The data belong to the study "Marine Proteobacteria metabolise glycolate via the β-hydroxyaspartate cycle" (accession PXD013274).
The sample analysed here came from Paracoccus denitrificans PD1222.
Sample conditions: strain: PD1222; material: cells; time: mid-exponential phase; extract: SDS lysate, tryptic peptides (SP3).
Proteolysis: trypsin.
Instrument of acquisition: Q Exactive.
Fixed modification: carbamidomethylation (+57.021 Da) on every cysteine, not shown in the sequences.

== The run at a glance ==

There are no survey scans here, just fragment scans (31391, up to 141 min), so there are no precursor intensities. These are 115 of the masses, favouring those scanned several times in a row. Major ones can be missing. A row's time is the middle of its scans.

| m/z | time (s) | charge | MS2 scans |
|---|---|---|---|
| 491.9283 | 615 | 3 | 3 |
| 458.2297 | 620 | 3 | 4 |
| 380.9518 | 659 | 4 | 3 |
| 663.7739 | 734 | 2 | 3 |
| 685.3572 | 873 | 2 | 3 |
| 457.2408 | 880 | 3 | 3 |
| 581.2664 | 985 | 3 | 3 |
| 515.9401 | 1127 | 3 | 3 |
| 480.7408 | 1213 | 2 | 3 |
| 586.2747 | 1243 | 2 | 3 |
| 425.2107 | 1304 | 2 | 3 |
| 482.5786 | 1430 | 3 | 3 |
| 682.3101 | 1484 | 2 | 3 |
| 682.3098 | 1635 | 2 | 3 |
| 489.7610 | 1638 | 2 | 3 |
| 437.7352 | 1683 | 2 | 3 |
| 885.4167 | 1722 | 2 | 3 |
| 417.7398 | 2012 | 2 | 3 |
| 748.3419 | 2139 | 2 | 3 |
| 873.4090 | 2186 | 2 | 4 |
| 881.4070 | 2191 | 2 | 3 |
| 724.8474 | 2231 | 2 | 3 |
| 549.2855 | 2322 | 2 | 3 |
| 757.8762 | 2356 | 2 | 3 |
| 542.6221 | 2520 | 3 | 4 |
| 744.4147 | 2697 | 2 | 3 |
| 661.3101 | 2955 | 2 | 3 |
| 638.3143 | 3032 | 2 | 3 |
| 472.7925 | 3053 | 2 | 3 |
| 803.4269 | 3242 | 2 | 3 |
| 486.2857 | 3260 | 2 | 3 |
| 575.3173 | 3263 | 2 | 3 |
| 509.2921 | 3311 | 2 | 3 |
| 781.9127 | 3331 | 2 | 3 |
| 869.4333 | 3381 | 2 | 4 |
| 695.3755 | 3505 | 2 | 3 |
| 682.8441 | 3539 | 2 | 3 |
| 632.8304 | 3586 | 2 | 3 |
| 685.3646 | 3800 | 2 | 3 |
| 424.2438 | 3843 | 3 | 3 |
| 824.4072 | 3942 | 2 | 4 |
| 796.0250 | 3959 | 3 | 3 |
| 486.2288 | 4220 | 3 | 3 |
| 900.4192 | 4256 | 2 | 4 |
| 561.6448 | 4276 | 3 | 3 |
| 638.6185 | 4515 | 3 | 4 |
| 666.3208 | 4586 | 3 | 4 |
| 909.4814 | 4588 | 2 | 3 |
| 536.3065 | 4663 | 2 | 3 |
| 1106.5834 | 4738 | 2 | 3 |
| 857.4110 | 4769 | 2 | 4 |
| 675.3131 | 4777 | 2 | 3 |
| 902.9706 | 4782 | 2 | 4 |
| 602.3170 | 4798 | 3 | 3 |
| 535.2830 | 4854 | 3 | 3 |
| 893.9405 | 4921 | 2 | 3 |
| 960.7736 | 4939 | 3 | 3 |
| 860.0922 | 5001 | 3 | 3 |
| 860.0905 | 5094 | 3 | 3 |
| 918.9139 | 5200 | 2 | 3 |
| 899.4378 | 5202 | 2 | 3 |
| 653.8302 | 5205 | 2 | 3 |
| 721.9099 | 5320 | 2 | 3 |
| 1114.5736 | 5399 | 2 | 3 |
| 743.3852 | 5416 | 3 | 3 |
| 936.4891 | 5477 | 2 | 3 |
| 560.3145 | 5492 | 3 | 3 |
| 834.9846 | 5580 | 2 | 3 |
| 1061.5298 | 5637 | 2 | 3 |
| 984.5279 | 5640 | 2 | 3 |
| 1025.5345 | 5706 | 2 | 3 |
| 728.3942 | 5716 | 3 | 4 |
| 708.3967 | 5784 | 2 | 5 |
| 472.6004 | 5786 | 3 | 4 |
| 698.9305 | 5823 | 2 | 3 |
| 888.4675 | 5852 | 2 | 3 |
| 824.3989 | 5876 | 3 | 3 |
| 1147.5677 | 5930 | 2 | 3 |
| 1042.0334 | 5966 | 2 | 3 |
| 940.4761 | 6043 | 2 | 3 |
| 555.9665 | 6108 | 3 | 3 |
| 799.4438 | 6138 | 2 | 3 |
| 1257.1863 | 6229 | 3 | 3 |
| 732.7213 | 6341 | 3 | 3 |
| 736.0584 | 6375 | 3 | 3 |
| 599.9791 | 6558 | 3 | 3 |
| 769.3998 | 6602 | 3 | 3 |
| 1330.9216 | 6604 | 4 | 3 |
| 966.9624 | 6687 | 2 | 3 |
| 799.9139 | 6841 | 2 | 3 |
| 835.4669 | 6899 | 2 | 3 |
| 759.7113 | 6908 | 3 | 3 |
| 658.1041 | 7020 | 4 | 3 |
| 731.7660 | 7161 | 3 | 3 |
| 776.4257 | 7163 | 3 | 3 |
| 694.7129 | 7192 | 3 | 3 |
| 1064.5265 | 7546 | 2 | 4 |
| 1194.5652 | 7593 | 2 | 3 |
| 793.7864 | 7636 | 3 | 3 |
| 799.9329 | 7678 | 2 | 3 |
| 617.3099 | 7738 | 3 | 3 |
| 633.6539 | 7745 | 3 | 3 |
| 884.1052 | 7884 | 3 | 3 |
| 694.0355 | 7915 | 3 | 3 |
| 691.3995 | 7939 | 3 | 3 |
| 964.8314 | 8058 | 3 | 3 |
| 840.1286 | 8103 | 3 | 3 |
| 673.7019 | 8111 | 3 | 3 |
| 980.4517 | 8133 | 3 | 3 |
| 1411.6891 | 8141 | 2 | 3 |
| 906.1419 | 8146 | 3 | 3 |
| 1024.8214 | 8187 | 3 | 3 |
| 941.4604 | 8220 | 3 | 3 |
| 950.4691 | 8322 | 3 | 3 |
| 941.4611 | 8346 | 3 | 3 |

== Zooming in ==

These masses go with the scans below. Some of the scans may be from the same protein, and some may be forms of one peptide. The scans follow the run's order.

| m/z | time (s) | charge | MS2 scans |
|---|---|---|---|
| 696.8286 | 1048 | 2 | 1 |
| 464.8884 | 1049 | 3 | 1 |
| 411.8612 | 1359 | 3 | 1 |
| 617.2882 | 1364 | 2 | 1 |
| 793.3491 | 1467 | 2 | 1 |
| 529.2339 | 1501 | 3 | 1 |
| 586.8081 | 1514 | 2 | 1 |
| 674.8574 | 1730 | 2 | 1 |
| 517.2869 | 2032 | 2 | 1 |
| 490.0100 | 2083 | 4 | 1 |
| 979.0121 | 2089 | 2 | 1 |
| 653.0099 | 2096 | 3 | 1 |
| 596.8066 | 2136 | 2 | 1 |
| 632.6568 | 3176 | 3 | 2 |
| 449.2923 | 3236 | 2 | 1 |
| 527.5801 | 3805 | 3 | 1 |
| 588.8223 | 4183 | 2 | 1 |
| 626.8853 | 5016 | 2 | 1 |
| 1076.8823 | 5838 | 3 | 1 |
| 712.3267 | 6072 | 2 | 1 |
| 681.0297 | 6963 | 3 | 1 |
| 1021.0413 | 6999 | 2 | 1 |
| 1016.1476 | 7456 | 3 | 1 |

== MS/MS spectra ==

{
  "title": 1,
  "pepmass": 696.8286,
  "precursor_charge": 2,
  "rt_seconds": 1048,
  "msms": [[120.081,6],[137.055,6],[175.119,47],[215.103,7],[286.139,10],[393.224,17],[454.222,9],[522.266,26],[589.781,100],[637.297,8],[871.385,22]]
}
Best hit: VDAAENRDEFAR - almost certain
Peak assignments: y10++ (589.78), y1 (175.12), y4 (522.27), b8 (871.39), y3 (393.22), b3 (286.14), y7++ (454.22), y5 (637.30), b2 (215.10), immonium F (120.08)

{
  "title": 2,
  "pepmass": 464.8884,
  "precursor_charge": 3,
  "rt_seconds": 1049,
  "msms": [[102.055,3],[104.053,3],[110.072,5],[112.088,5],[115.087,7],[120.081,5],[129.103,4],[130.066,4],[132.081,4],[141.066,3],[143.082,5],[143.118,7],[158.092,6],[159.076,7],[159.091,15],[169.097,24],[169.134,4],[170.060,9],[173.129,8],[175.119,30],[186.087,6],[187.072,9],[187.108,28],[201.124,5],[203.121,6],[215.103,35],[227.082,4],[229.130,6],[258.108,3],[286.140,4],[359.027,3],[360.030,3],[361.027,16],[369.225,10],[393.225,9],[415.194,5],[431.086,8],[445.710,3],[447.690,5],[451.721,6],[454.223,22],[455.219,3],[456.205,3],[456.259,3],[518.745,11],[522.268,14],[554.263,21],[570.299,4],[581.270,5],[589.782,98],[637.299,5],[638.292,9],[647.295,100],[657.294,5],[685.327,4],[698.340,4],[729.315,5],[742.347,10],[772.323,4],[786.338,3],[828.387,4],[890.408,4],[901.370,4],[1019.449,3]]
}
The same neutral mass as scan 1, in a different charge state and at about the same time. Recurring here: scan 1's b2, b3, y1, y3, y4, y5, y7++ and y10++.
Best hit: VDAAENRDEFAR - almost certain
Peak assignments: y11++ (647.30), y10++ (589.78), b2 (215.10), y1 (175.12), a2 (187.11), y7++ (454.22), y9++ (554.26), y4 (522.27), y8++ (518.75), y11-H2O++ (638.29), y3 (393.23), int(DA) (187.07), int(AA-CO) (115.09), int(DA-CO) (159.08), y1-NH3 (158.09), y2-NH3 (229.13), y10-NH3++ (581.27), int(AA) (143.08), immonium R-NH3 (112.09), immonium F (120.08), y5 (637.30), y7-NH3 (890.41), b3 (286.14), int(DAA) (258.11), y8-NH3 (1019.45), y7-NH3++ (445.71), immonium E (102.06)

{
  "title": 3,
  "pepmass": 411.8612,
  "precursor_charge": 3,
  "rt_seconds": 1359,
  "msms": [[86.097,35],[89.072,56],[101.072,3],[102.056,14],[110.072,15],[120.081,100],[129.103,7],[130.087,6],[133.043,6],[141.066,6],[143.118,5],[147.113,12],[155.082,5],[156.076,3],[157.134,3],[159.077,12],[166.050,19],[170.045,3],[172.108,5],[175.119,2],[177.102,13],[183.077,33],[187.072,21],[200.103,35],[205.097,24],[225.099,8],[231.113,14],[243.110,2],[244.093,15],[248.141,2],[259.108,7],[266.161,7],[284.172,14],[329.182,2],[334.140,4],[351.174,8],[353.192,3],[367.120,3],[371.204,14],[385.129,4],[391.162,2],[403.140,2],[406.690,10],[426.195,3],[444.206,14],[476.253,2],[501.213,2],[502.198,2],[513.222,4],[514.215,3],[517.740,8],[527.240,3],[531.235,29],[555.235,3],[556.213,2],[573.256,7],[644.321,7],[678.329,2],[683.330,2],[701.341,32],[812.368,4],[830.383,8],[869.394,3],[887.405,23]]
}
Best hit: AQFGEGLCSHK - almost certain
Peak assignments: immonium F (120.08), b2 (200.10), immonium L/I (86.10), b2-NH3 (183.08), y6 (701.34), y4 (531.24), int(FG) (205.10), y8 (887.41), int(GE) (187.07), immonium H (110.07), int(GEG) (244.09), y2 (284.17), y8++ (444.21), immonium E (102.06), y3 (371.20), y3-H2O++ (177.10), int(GE-CO) (159.08), y1 (147.11), y7-H2O++ (406.69), y6++ (351.17), y7 (830.38), int(SH) (225.10), y9++ (517.74), y10-NH3++ (573.26), y1-H2O (129.10), y2-H2O (266.16), y5 (644.32), y1-NH3 (130.09), immonium C(cam) (133.04), a2 (172.11), int(FGE) (334.14), int(CSH) (385.13), y4-H2O (513.22), y7-H2O (812.37), y3-H2O (353.19), y8-H2O (869.39), immonium Q (101.07), int(CSH-H2O) (367.12), y6-H2O (683.33), int(FGEG) (391.16)

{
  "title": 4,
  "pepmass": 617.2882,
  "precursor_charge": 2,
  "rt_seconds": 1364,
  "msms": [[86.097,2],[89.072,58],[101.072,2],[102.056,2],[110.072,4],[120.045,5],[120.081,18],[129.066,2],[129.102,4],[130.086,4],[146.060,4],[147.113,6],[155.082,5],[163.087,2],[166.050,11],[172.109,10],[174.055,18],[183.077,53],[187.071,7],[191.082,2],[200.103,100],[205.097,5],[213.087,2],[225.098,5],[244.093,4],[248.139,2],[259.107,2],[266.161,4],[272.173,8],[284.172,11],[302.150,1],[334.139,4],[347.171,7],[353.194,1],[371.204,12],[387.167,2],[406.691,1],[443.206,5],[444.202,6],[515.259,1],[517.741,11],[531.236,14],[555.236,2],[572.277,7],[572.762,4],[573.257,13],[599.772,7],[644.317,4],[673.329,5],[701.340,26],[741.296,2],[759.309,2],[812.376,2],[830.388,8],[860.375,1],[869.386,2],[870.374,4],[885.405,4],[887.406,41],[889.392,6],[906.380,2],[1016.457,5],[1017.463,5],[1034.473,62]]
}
The same neutral mass as scan 3, in a different charge state and at about the same time. Recurring here: that scan's y3, y4, y5, y6, y7, y8, y8++ and y9++.
Best hit: AQFGEGLCSHK - almost certain
Peak assignments: b2 (200.10), y9 (1034.47), b2-NH3 (183.08), y8 (887.41), y6 (701.34), immonium F (120.08), y4 (531.24), y10-NH3++ (573.26), y3 (371.20), y2 (284.17), y9++ (517.74), a2 (172.11), y7 (830.39), int(GE) (187.07), b3 (347.17), y1 (147.11), y8++ (444.20), int(SH) (225.10), int(FG) (205.10), y9-H2O iso1 (1017.46), y9-H2O (1016.46), int(GEG) (244.09), int(FGE) (334.14), y2-H2O (266.16), y10-H2O++ (572.76), y1-H2O (129.10), immonium H (110.07), y1-NH3 (130.09), y5 (644.32), y8-NH3 (870.37), b4-NH3 (387.17), y8-H2O (869.39), immonium Q (101.07), immonium L/I (86.10), immonium E (102.06), y7-H2O (812.38), y3-H2O (353.19), y7-H2O++ (406.69)

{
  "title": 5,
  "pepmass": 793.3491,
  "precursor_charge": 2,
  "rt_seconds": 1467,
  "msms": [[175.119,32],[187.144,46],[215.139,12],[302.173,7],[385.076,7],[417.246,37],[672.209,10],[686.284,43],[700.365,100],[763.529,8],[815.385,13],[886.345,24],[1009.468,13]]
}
Best hit: TLSCDGHDPADIER - almost certain
Peak assignments: y6 (700.37), a2 (187.14), y12++ (686.28), y3 (417.25), y1 (175.12), b8 (886.35), y7 (815.39), y9 (1009.47), b2 (215.14), b3 (302.17)

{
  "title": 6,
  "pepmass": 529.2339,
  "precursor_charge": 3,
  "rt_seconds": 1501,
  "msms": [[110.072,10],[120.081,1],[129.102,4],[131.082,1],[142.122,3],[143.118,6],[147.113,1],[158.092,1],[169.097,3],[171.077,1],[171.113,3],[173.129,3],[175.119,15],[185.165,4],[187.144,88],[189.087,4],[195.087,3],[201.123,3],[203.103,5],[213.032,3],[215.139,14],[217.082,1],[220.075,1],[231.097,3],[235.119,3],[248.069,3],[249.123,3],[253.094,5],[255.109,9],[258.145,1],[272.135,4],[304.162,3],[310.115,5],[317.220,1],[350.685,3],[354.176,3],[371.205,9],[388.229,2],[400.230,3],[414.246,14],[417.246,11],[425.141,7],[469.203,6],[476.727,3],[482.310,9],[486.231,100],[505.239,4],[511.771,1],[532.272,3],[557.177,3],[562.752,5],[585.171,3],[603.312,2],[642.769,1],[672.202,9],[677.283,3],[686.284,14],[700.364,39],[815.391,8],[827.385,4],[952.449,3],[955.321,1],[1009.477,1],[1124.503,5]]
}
Same neutral mass as scan 5, at another charge. Recurring here: scan 5's b2, y1, y3, y6, y7, y9 and y12++.
Best hit: TLSCDGHDPADIER - almost certain
Peak assignments: a2 (187.14), y6 (700.36), y1 (175.12), y12++ (686.28), b2 (215.14), y3 (417.25), immonium H (110.07), y7 (815.39), int(DGHD) (425.14), y10 (1124.50), y10++ (562.75), int(DGH) (310.12), int(HD) (253.09), y9++ (505.24), int(SC) (248.07), y8 (952.45), y8++ (476.73), int(LS-CO) (173.13), y6++ (350.69), int(GH) (195.09), y4 (532.27), y12-H2O++ (677.28), int(LS) (201.12), y2 (304.16), int(PA) (169.10), y5 (603.31), y11++ (642.77), y1-NH3 (158.09), int(SC-CO) (220.08), y9 (1009.48)

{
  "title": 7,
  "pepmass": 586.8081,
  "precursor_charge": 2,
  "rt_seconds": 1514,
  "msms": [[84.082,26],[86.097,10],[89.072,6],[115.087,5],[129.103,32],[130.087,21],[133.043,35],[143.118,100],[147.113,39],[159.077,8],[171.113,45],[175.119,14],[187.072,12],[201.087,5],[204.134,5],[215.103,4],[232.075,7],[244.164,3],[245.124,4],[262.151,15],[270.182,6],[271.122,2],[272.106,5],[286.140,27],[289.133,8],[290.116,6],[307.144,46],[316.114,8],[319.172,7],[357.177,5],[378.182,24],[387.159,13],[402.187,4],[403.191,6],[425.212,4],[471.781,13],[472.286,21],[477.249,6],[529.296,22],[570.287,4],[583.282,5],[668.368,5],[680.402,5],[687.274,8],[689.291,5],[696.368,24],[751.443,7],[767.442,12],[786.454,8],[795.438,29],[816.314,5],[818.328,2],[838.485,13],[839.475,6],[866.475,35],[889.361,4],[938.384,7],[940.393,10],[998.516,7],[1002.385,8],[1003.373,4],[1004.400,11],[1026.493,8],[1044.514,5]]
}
Best hit: DDRPVLVACK - almost certain
Peak assignments: y2 (307.14), y1 (147.11), immonium C(cam) (133.04), b8 (866.48), y1-H2O (129.10), b7 (795.44), immonium K-NH3 (84.08), y3 (378.18), b6 (696.37), y9++ (529.30), y1-NH3 (130.09), y8++ (471.78), b3 (387.16), a7 (767.44), immonium L/I (86.10), y7 (786.45), b9 (1026.49), y2-H2O (289.13), a9 (998.52), y2-NH3 (290.12), y4 (477.25), b5 (583.28), a6 (668.37)

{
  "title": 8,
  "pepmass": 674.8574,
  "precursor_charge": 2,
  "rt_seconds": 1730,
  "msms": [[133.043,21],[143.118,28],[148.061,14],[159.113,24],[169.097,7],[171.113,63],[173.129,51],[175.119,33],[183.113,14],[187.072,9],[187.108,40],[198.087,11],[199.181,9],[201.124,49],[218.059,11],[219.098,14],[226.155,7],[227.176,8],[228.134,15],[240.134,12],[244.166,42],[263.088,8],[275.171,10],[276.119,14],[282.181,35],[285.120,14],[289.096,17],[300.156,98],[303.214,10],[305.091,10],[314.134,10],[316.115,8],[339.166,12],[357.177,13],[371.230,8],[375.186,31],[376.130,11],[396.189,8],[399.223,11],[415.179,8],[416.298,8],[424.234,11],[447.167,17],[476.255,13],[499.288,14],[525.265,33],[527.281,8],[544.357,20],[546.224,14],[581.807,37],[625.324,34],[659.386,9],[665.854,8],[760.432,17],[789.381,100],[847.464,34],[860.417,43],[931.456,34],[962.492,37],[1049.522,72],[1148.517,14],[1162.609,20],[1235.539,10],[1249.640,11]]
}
Best hit: VSLSDSTDQLKR - almost certain
Peak assignments: y9 (1049.52), b2 (187.11), y10++ (581.81), y8 (962.49), b3-H2O (282.18), y7 (847.46), y11++ (625.32), y9++ (525.27), y1 (175.12), a2 (159.11), y4 (544.36), y10 (1162.61), y6 (760.43), int(DQL) (357.18), y11 (1249.64), y7++ (424.23), y2 (303.21), y5 (659.39), p-H2O++ (665.85), y3 (416.30), b2-H2O (169.10)
Probable second peptide in the scan: LSGCAAPTDTMPK [z=2] - b2 (201.12), y2 (244.17), y4 (476.26), y7 (789.38), y8 (860.42), y9 (931.46), y12 (1235.54)

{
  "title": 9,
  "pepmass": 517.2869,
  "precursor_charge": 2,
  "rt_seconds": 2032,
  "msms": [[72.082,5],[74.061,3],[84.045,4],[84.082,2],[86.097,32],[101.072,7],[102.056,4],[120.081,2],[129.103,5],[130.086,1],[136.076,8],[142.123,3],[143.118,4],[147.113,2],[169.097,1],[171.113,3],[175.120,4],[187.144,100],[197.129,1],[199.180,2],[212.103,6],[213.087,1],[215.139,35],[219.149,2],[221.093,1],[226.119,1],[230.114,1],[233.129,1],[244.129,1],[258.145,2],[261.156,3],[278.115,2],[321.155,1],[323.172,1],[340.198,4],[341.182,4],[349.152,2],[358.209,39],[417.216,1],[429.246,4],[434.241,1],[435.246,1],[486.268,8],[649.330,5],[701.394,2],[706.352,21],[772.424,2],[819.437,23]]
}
Best hit: TIIGYGAPNK - almost certain
Peak assignments: a2 (187.14), y3 (358.21), b2 (215.14), immonium L/I (86.10), y8 (819.44), y7 (706.35), y5 (486.27), immonium Y (136.08), int(PN) (212.10), y1-H2O (129.10), y6 (649.33), y3-H2O (340.20), y3-NH3 (341.18), int(IG-CO) (143.12), y4 (429.25), int(IG) (171.11), y2 (261.16), a1 (74.06), y1 (147.11), immonium K-NH3 (84.08), int(GYG) (278.12), int(GYGA) (349.15), int(AP) (169.10), b2-H2O (197.13), int(GAP) (226.12), y1-NH3 (130.09), y2-NH3 (244.13), int(GY) (221.09)

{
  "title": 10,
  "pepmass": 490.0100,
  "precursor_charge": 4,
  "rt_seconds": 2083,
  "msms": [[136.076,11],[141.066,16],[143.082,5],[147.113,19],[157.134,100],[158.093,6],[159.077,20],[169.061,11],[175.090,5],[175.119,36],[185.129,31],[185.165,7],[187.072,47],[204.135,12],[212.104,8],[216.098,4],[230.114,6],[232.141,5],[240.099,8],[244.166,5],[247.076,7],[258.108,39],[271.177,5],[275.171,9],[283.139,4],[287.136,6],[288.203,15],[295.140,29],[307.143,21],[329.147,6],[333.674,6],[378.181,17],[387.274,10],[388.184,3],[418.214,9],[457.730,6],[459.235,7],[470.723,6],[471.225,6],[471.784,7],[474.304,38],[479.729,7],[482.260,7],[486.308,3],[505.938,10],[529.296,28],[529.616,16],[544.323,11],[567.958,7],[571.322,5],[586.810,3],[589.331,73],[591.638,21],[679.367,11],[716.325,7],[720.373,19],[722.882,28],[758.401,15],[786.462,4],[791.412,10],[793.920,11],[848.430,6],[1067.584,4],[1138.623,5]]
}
Against scan 7, the neutral mass is about 784.41 Da heavier. The peaks in common include scan 7's y1, y2, y3, y7, y8++ and y9++.
Best hit: ALADAASGKDDRPVLVACK - almost certain
Peak assignments: a2 (157.13), int(ADA) (258.11), b2 (185.13), y13++ (722.88), y9++ (529.30), y17+++ (591.64), y2 (307.14), y1 (147.11), y3 (378.18), y15+++ (529.62), y14++ (758.40), y12++ (679.37), y15++ (793.92), y14+++ (505.94), int(AAS-H2O) (212.10), y16+++ (567.96), y13+++ (482.26), y8++ (471.78), int(AAS) (230.11), int(AASG) (287.14), int(ADAA) (329.15), y7 (786.46), int(ASG) (216.10), y10++ (586.81), int(SGKD) (388.18)

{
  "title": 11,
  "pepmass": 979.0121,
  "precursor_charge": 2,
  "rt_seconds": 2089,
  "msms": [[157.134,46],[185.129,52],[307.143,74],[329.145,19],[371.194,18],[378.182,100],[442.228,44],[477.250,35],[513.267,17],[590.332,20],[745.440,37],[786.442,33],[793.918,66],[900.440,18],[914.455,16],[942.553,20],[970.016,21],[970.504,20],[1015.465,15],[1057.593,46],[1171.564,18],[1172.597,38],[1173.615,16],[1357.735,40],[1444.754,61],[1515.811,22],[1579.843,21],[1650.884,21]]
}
The same neutral mass as scan 10, in a different charge state and at about the same time. The peaks in common include scan 10's b2, y2, y3 and y15++.
Best hit: ALADAASGKDDRPVLVACK - almost certain
Peak assignments: y3 (378.18), y2 (307.14), y15++ (793.92), y13 (1444.75), b2 (185.13), y9 (1057.59), a2 (157.13), b5 (442.23), y12 (1357.74), y10 (1172.60), y4 (477.25), y7 (786.44), y14 (1515.81), b16 (1579.84), p-H2O++ (970.02), b17 (1650.88), y5 (590.33), y8 (942.55), p-NH3++ (970.50), int(ADAA) (329.15), b4 (371.19), b12 (1171.56), b10 (900.44), b6 (513.27), b11 (1015.47)

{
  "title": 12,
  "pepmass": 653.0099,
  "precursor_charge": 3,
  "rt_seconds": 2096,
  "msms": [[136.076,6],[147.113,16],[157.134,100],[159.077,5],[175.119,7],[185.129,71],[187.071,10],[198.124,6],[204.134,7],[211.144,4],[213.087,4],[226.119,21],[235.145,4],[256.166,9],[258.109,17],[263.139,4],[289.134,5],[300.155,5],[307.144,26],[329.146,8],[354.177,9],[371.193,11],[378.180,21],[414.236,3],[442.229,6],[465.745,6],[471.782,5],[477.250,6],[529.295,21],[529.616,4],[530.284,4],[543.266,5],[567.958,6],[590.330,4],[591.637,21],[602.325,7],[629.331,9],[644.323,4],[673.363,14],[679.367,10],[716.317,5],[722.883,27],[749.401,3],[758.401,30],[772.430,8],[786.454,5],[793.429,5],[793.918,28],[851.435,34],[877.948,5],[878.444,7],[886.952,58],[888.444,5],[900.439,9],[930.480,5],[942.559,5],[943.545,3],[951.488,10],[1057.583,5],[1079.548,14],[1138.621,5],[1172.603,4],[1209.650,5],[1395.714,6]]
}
The same neutral mass as scan 11, at another charge and at about the same time. The peaks in common include scan 11's y3, y4, y5, y7, y8, y9, y10 and y15++.
Best hit: ALADAASGKDDRPVLVACK - almost certain
Peak assignments: a2 (157.13), b2 (185.13), y17++ (886.95), y16++ (851.44), y14++ (758.40), y15++ (793.92), y13++ (722.88), y2 (307.14), y17+++ (591.64), y3 (378.18), y9++ (529.30), int(ADA) (258.11), y1 (147.11), b4 (371.19), y12++ (679.37), int(AD) (187.07), b3 (256.17), y18+++ (629.33), b10 (900.44), int(ADAA) (329.15), y17-NH3++ (878.44), y4 (477.25), y16+++ (567.96), b5 (442.23), y7 (786.45), y8++ (471.78), int(LAD) (300.16), y9 (1057.58), y2-H2O (289.13), y17-H2O++ (877.95), int(AS) (159.08), y8 (942.56), y5 (590.33), y10 (1172.60), a5 (414.24), y14-H2O++ (749.40)

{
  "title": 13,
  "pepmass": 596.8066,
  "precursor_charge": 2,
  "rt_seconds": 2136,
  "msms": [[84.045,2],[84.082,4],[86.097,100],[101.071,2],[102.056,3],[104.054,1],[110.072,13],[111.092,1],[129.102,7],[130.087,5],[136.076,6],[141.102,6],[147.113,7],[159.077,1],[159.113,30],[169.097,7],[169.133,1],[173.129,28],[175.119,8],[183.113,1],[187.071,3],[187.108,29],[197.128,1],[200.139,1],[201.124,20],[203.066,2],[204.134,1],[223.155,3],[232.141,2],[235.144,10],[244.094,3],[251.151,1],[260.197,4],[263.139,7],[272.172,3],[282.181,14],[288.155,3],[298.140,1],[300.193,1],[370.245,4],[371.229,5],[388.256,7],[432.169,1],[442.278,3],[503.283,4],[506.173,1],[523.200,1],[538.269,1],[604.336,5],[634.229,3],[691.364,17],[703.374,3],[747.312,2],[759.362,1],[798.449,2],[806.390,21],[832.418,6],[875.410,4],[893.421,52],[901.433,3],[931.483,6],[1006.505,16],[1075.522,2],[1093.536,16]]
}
Relative to scan 8, this peptide measures about 156.10 Da lighter. The peaks in common include that scan's b2. Shifted by that mass: that scan's y2 to 147.11 (y1 here), y3 to 260.20 (y2 here), y4 to 388.26 (y3 here), y5 to 503.28 (y4 here), y6 to 604.34 (y5 here).
Best hit: VSLSDSTDQLK - almost certain
Peak assignments: immonium L/I (86.10), y8 (893.42), a2 (159.11), b2 (187.11), int(SL-CO) (173.13), y7 (806.39), int(SL) (201.12), y6 (691.36), y9 (1006.51), y10 (1093.54), b3-H2O (282.18), b2-H2O (169.10), y1-H2O (129.10), y1 (147.11), y3 (388.26), y5 (604.34), y1-NH3 (130.09), y3-NH3 (371.23), y4 (503.28), y8-H2O (875.41), immonium K-NH3 (84.08), y2 (260.20), y3-H2O (370.25), int(SLS) (288.16), int(DQ) (244.09), y10-H2O (1075.52), immonium Q-NH3 (84.05), immonium Q (101.07), int(SD) (203.07), int(SL-H2O) (183.11), b3 (300.19), y10-H2O++ (538.27)

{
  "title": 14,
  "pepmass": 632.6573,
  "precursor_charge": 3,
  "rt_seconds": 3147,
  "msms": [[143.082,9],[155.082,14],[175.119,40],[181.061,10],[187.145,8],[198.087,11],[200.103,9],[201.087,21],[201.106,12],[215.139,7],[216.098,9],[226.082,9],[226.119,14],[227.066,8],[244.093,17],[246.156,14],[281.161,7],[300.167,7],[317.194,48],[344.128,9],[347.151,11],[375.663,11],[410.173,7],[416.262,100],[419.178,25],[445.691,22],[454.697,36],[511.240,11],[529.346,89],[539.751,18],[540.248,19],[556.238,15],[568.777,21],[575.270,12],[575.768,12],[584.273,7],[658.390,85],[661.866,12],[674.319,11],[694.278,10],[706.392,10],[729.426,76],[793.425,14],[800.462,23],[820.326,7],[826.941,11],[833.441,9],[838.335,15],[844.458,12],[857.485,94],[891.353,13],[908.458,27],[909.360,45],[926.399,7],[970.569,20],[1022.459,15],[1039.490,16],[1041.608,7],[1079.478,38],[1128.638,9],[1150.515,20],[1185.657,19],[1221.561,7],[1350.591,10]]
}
Best hit: QDSSGVHGSALGAAEIVAAR - almost certain
Peak assignments: y4 (416.26), y9 (857.49), y5 (529.35), y6 (658.39), y7 (729.43), y3 (317.19), y1 (175.12), b12-NH3 (1079.48), b10-H2O++ (454.70), b9-H2O++ (419.18), y8 (800.46), int(AE) (201.09), y10 (970.57), b13-NH3 (1150.52), b12-H2O++ iso1 (540.25), y13 (1185.66), b12-H2O++ (539.75), b2 (244.09), b11 (1039.49), b6-H2O (556.24), b9-NH3 (838.34), b11-NH3 (1022.46), y2 (246.16), b13-H2O++ iso1 (575.77), y14++ (661.87), b13-H2O++ (575.27), b8-H2O++ (375.66), b7-H2O++ (347.15), y18++ (826.94), b11-H2O++ (511.24), b15-NH3 (1350.59), b7-NH3 (694.28), int(GAA) (200.10), b2-H2O (226.08), y12 (1128.64), a2 (216.10), int(AA) (143.08), b2-NH3 (227.07), b14-NH3 (1221.56), y11 (1041.61), b13++ (584.27), y3-NH3 (300.17), b10 (926.40)

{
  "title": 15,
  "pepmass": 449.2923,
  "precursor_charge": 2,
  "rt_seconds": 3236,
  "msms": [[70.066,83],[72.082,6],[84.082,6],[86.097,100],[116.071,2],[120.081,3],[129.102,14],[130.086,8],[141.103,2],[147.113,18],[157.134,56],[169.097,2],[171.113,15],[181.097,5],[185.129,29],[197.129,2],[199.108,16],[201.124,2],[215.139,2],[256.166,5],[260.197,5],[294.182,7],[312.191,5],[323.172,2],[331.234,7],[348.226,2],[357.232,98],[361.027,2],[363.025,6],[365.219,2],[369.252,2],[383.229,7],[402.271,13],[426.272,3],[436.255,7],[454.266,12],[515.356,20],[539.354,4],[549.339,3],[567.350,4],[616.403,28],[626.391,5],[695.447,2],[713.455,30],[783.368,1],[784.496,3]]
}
Best hit: LAPTIAALK - almost certain
Peak assignments: immonium L/I (86.10), y7++ (357.23), immonium P (70.07), a2 (157.13), y7 (713.46), b2 (185.13), y6 (616.40), y5 (515.36), y1 (147.11), int(PT) (199.11), int(PT-CO) (171.11), y1-H2O (129.10), y4 (402.27), int(PTIAA) (454.27), y1-NH3 (130.09), y3 (331.23), b4 (383.23), int(PTI-H2O) (294.18), immonium K-NH3 (84.08), int(PT-H2O) (181.10), y2 (260.20), int(PTI) (312.19), int(IAA) (256.17), b6 (567.35), a6 (539.35), b6-H2O (549.34), y8 (784.50), b4-H2O (365.22), y7-H2O++ (348.23), int(AP-CO) (141.10), int(AP) (169.10), int(TI) (215.14), int(IAAL) (369.25), int(TI-H2O) (197.13), y7-H2O (695.45)

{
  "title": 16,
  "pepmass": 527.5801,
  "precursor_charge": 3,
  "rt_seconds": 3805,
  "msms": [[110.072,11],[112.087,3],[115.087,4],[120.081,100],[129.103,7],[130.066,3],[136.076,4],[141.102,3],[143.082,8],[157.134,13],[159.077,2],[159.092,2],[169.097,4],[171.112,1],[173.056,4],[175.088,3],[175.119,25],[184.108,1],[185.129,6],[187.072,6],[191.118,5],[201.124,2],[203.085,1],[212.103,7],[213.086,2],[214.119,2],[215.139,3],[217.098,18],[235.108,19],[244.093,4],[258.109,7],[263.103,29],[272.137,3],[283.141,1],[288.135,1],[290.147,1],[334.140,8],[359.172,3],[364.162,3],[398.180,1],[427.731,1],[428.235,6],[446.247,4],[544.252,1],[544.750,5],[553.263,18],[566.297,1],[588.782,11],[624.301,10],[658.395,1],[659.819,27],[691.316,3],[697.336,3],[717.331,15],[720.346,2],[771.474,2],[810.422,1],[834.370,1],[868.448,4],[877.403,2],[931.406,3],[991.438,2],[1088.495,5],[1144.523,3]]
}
Best hit: FDAAAPNWFDRDR - almost certain
Peak assignments: immonium F (120.08), b2 (263.10), y11++ (659.82), y1 (175.12), a2 (235.11), y8++ (553.26), y12++ (717.33), y9++ (588.78), y10++ (624.30), int(AA) (143.08), b3 (334.14), int(DAA) (258.11), int(PN) (212.10), int(DA) (187.07), y3-H2O (428.24), y8-NH3++ (544.75), y8-NH3 (1088.50), int(AA-CO) (115.09), int(AP) (169.10), y3 (446.25), int(AP-CO) (141.10), immonium R-NH3 (112.09), y5-NH3 (691.32), y2-H2O (272.14), y6-NH3 (877.40), y7-NH3 (991.44), int(DA-CO) (159.08), immonium W (159.09), int(AAA) (214.12), int(PNW) (398.18), y4-NH3 (544.25), y2 (290.15), int(APN) (283.14), int(PN-CO) (184.11)

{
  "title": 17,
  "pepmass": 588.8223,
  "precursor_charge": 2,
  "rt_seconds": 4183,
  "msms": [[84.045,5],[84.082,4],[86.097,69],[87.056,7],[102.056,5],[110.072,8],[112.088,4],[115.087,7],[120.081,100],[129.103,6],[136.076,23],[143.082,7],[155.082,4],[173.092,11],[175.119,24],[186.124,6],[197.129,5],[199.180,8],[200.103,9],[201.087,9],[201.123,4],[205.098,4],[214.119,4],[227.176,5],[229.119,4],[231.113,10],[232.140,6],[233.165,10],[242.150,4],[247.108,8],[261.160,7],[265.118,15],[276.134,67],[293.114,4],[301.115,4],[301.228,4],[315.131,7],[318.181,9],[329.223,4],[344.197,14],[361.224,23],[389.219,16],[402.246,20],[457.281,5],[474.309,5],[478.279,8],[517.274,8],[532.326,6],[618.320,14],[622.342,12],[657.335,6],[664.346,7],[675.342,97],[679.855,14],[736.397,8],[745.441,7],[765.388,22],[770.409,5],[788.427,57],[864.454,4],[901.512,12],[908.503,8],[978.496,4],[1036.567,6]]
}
Best hit: AGFLLGTDAVGR - almost certain
Peak assignments: immonium F (120.08), y7 (675.34), immonium L/I (86.10), b3 (276.13), y8 (788.43), y1 (175.12), a4 (361.22), y4 (402.25), b4 (389.22), y6 (618.32), y9 (901.51), int(FL-CO) (233.17), int(GFL) (318.18), y5 (517.27), int(LL-CO) (199.18), int(FL) (261.16), y7-H2O (657.34), y2 (232.14), int(LL) (227.18), y8-H2O (770.41), int(GF) (205.10), immonium R-NH3 (112.09)

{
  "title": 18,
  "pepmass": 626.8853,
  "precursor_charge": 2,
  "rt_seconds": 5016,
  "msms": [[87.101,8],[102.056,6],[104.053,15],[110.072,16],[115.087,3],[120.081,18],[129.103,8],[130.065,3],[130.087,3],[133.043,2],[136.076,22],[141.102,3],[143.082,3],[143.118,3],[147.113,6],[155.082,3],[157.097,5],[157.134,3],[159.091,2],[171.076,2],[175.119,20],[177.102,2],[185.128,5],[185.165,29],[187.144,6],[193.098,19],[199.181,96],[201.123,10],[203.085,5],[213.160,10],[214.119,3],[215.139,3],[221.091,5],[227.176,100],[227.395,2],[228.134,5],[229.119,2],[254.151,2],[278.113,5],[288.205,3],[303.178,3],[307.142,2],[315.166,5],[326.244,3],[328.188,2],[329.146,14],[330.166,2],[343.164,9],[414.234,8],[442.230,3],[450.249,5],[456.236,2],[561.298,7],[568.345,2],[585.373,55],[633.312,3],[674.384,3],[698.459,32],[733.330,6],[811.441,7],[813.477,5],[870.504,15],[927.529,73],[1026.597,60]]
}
Best hit: ILVGGDIPVTLR - almost certain
Peak assignments: b2 (227.18), a2 (199.18), y9 (927.53), y10 (1026.60), y5 (585.37), y6 (698.46), int(LV-CO) (185.17), y1 (175.12), y8 (870.50), int(VGGD) (329.15), int(VT) (201.12), int(LV) (213.16), int(GGDI) (343.16), int(VG-CO) (129.10), int(TL-CO) (187.14), int(VG) (157.10), y7 (813.48), y2 (288.21), int(TL) (215.14), int(VGG) (214.12), b3 (326.24), int(DI) (229.12), y5-NH3 (568.35)

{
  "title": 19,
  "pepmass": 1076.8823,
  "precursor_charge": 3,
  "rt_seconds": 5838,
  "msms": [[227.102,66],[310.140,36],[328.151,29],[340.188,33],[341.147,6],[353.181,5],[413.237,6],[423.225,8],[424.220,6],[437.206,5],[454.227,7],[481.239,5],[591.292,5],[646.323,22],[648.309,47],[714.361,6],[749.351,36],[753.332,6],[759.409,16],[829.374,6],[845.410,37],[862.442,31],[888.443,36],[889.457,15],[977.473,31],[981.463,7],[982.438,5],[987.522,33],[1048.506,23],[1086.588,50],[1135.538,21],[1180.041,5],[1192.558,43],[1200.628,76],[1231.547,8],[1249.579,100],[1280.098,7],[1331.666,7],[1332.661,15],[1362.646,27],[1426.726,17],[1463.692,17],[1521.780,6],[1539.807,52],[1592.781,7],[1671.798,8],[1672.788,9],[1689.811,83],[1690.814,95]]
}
Best hit: KASEMVLEVVNPELPETIGGSADLTGSNNTR - highly likely
Peak assignments: y13 (1249.58), y17 iso1 (1690.81), y17 (1689.81), b11 (1200.63), int(PE) (227.10), b14 (1539.81), b10 (1086.59), y6 (648.31), y12 (1192.56), y17++ (845.41), y7 (749.35), b8 (888.44), int(PET-H2O) (310.14), int(PEL) (340.19), b9 (987.52), y9 (977.47), y8 (862.44), int(PET) (328.15), y14 (1362.65), y10 (1048.51), b6 (646.32), y11 (1135.54), b13 (1426.73), b7 (759.41), y17-NH3 (1672.79), y17-H2O (1671.80), int(NPE) (341.15), y5 (591.29)

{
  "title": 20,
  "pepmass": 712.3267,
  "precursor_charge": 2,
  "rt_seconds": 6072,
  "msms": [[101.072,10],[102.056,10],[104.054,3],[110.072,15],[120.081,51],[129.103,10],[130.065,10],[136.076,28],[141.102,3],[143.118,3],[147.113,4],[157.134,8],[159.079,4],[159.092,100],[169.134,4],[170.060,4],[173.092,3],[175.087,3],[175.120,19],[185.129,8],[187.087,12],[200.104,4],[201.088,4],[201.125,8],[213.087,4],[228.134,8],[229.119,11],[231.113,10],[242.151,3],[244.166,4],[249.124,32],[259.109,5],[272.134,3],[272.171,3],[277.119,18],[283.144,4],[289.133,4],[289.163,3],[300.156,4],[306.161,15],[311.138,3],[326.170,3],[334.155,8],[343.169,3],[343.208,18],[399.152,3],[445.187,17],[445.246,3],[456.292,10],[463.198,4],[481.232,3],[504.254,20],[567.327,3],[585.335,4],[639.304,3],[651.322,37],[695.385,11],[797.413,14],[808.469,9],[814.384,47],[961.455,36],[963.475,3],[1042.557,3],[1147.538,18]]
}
Best hit: EFWFYFSQNR - almost certain
Peak assignments: immonium W (159.09), immonium F (120.08), y6 (814.38), y5 (651.32), y7 (961.46), a2 (249.12), immonium Y (136.08), y4 (504.25), y1 (175.12), b2 (277.12), y8 (1147.54), b3-H2O (445.19), int(FW-CO) (306.16), a1 (102.06), immonium Q (101.07), int(FW) (334.16), b2-H2O (259.11), b3 (463.20), int(FY-CO) (283.14), int(FY) (311.14), y2-NH3 (272.13), y2 (289.16), y7++ (481.23)

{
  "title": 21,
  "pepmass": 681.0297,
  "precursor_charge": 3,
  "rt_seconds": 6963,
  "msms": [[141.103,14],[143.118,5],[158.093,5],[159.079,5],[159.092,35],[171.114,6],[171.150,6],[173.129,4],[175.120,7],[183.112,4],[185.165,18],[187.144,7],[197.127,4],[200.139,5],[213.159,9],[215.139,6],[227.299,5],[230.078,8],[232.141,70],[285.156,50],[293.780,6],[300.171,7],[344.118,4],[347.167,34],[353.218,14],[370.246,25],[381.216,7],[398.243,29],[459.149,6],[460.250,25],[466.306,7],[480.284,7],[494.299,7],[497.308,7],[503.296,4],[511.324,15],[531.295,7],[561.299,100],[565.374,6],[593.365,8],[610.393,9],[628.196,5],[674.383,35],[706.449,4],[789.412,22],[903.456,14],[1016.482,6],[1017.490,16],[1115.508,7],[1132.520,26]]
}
Best hit: LGNLIVLWDNNDITIDGR - almost certain
Peak assignments: y5 (561.30), y2 (232.14), b3 (285.16), immonium W (159.09), y6 (674.38), y3 (347.17), b4 (398.24), y10 (1132.52), y4 (460.25), a4 (370.25), y7 (789.41), int(IV-CO) (185.17), y9 (1017.49), b5 (511.32), y8 (903.46), int(IV) (213.16), b6 (610.39), int(DN) (230.08), b6-NH3 (593.37), int(IT-CO) (187.14), y10-NH3 (1115.51), int(LW) (300.17), b5-NH3 (494.30), y1 (175.12), b4-NH3 (381.22), b2 (171.11), int(DNND) (459.15), int(IT) (215.14), y1-NH3 (158.09), a2 (143.12), b7-NH3 (706.45), int(DNN) (344.12), int(IT-H2O) (197.13)

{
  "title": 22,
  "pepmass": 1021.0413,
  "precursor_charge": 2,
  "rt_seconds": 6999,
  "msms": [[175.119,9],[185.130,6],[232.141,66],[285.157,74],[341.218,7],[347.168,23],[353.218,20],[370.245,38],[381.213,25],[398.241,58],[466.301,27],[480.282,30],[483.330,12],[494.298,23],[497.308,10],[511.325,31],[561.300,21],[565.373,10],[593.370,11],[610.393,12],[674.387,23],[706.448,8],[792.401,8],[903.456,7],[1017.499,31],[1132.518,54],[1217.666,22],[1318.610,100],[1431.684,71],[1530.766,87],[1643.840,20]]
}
Same neutral mass as scan 21, in a different charge state. Recurring here: scan 21's y1, y2, y3, y5, y6, y8, y9 and y10.
Best hit: LGNLIVLWDNNDITIDGR - almost certain
Peak assignments: y11 (1318.61), y13 (1530.77), b3 (285.16), y12 (1431.68), y2 (232.14), b4 (398.24), y10 (1132.52), a4 (370.25), y9 (1017.50), b5 (511.33), b4-NH3 (381.21), y6 (674.39), y3 (347.17), b5-NH3 (494.30), y5 (561.30), y14 (1643.84), b6 (610.39), a5 (483.33), b6-NH3 (593.37), y1 (175.12), b7-NH3 (706.45), int(NLI) (341.22), y8 (903.46)

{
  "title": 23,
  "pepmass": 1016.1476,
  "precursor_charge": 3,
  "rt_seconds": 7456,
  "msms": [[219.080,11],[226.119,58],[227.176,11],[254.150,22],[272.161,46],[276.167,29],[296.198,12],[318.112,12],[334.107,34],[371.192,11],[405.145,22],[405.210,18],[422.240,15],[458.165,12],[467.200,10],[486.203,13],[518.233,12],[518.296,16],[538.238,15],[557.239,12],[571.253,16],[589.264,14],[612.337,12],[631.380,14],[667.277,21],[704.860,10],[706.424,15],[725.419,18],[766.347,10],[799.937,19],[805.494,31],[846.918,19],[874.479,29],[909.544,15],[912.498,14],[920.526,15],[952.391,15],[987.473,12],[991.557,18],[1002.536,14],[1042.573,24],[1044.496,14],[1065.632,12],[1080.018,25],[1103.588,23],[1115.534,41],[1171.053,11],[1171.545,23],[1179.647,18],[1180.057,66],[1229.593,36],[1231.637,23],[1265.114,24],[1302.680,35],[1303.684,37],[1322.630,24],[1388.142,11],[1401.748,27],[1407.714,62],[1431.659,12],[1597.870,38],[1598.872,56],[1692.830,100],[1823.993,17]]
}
Best hit: ALSMDAVEAANSGHPGMPMGMADVATVLFR - almost certain
Peak assignments: y16 (1692.83), y23++ (1180.06), y13 (1407.71), b3 (272.16), y22++ (1115.53), y24++ (1229.59), int(SMD) (334.11), y7 (805.49), y21++ (1080.02), y25++ (1265.11), y26++ (1322.63), y23-NH3++ (1171.55), b3-H2O (254.15), int(SMDA) (405.15), y16++ (846.92), y9 (991.56), b6-H2O (571.25), y8 (920.53), y6 (706.42), y20++ (1044.50), b6 (589.26), b5 (518.23), y28++ (1431.66), y19++ (987.47), int(MDA) (318.11), int(AVEA) (371.19), int(SM) (219.08), y23-H2O++ (1171.05), y27++ (1388.14)
Probable second peptide in the scan: LILQDAALAGVSAPQPVVAQTQGWLLETR [z=3] - b2 (227.18), y2 (276.17), y3 (405.21), y4 (518.30), y5 (631.38), b7 (725.42), y7 (874.48), b9 (909.54), y8 (1002.54), b11 (1065.63), y9 (1103.59), y10 (1231.64), y11 (1302.68), y12 (1401.75), y14 (1597.87)

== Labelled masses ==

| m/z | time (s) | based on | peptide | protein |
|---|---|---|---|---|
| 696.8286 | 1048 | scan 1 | VDAAENRDEFAR | Transketolase (A1B1I6) |
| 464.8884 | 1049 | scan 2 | VDAAENRDEFAR | Transketolase (A1B1I6) |
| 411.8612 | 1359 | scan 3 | AQFGEGLCSHK | Transketolase (A1B1I6) |
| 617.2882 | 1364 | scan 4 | AQFGEGLCSHK | Transketolase (A1B1I6) |
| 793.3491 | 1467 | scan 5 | TLSCDGHDPADIER | Transketolase (A1B1I6) |
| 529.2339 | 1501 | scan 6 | TLSCDGHDPADIER | Transketolase (A1B1I6) |
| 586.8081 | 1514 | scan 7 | DDRPVLVACK | Transketolase (A1B1I6) |
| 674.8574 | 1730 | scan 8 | VSLSDSTDQLKR | Transketolase (A1B1I6) |
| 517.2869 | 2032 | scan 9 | TIIGYGAPNK | Transketolase (A1B1I6) |
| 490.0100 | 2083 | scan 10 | ALADAASGKDDRPVLVACK | Transketolase (A1B1I6) |
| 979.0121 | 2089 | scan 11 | ALADAASGKDDRPVLVACK | Transketolase (A1B1I6) |
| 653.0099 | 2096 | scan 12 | ALADAASGKDDRPVLVACK | Transketolase (A1B1I6) |
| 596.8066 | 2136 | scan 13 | VSLSDSTDQLK | Transketolase (A1B1I6) |
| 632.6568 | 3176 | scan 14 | QDSSGVHGSALGAAEIVAAR | Transketolase (A1B1I6) |
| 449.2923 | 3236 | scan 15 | LAPTIAALK | Transketolase (A1B1I6) |
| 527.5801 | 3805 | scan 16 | FDAAAPNWFDRDR | Transketolase (A1B1I6) |
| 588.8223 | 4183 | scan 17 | AGFLLGTDAVGR | Binding-protein-dependent transport systems inner membrane component (A1B2M2) |
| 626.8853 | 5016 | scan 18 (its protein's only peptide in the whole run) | ILVGGDIPVTLR | YgjP-like metallopeptidase domain-containing protein (A1B899) (rests on one peptide) |
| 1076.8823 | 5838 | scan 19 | KASEMVLEVVNPELPETIGGSADLTGSNNTR | Transketolase (A1B1I6) |
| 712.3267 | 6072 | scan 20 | EFWFYFSQNR | Binding-protein-dependent transport systems inner membrane component (A1B2M2) |
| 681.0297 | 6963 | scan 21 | LGNLIVLWDNNDITIDGR | Transketolase (A1B1I6) |
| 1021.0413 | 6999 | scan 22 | LGNLIVLWDNNDITIDGR | Transketolase (A1B1I6) |
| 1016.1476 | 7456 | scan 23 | ALSMDAVEAANSGHPGMPMGMADVATVLFR | Transketolase (A1B1I6) |

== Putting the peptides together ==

- Scans 1, 2, 3, 4, 5, 6, 7, 8, 9, 10, 11, 12, 13, 14, 15, 16, 19, 21, 22 and 23: 14 peptides of Transketolase (Pden_1275, A1B1I6). These scans cover residues 22-51, 56-68, 145-155, 182-211, 219-281, 319-330, 340-348 and 362-392 of its 672 residues.
- Scans 17 and 20: 2 peptides of Binding-protein-dependent transport systems inner membrane component (Pden_1669, A1B2M2). These scans cover residues 20-29 and 76-87 of its 300 residues.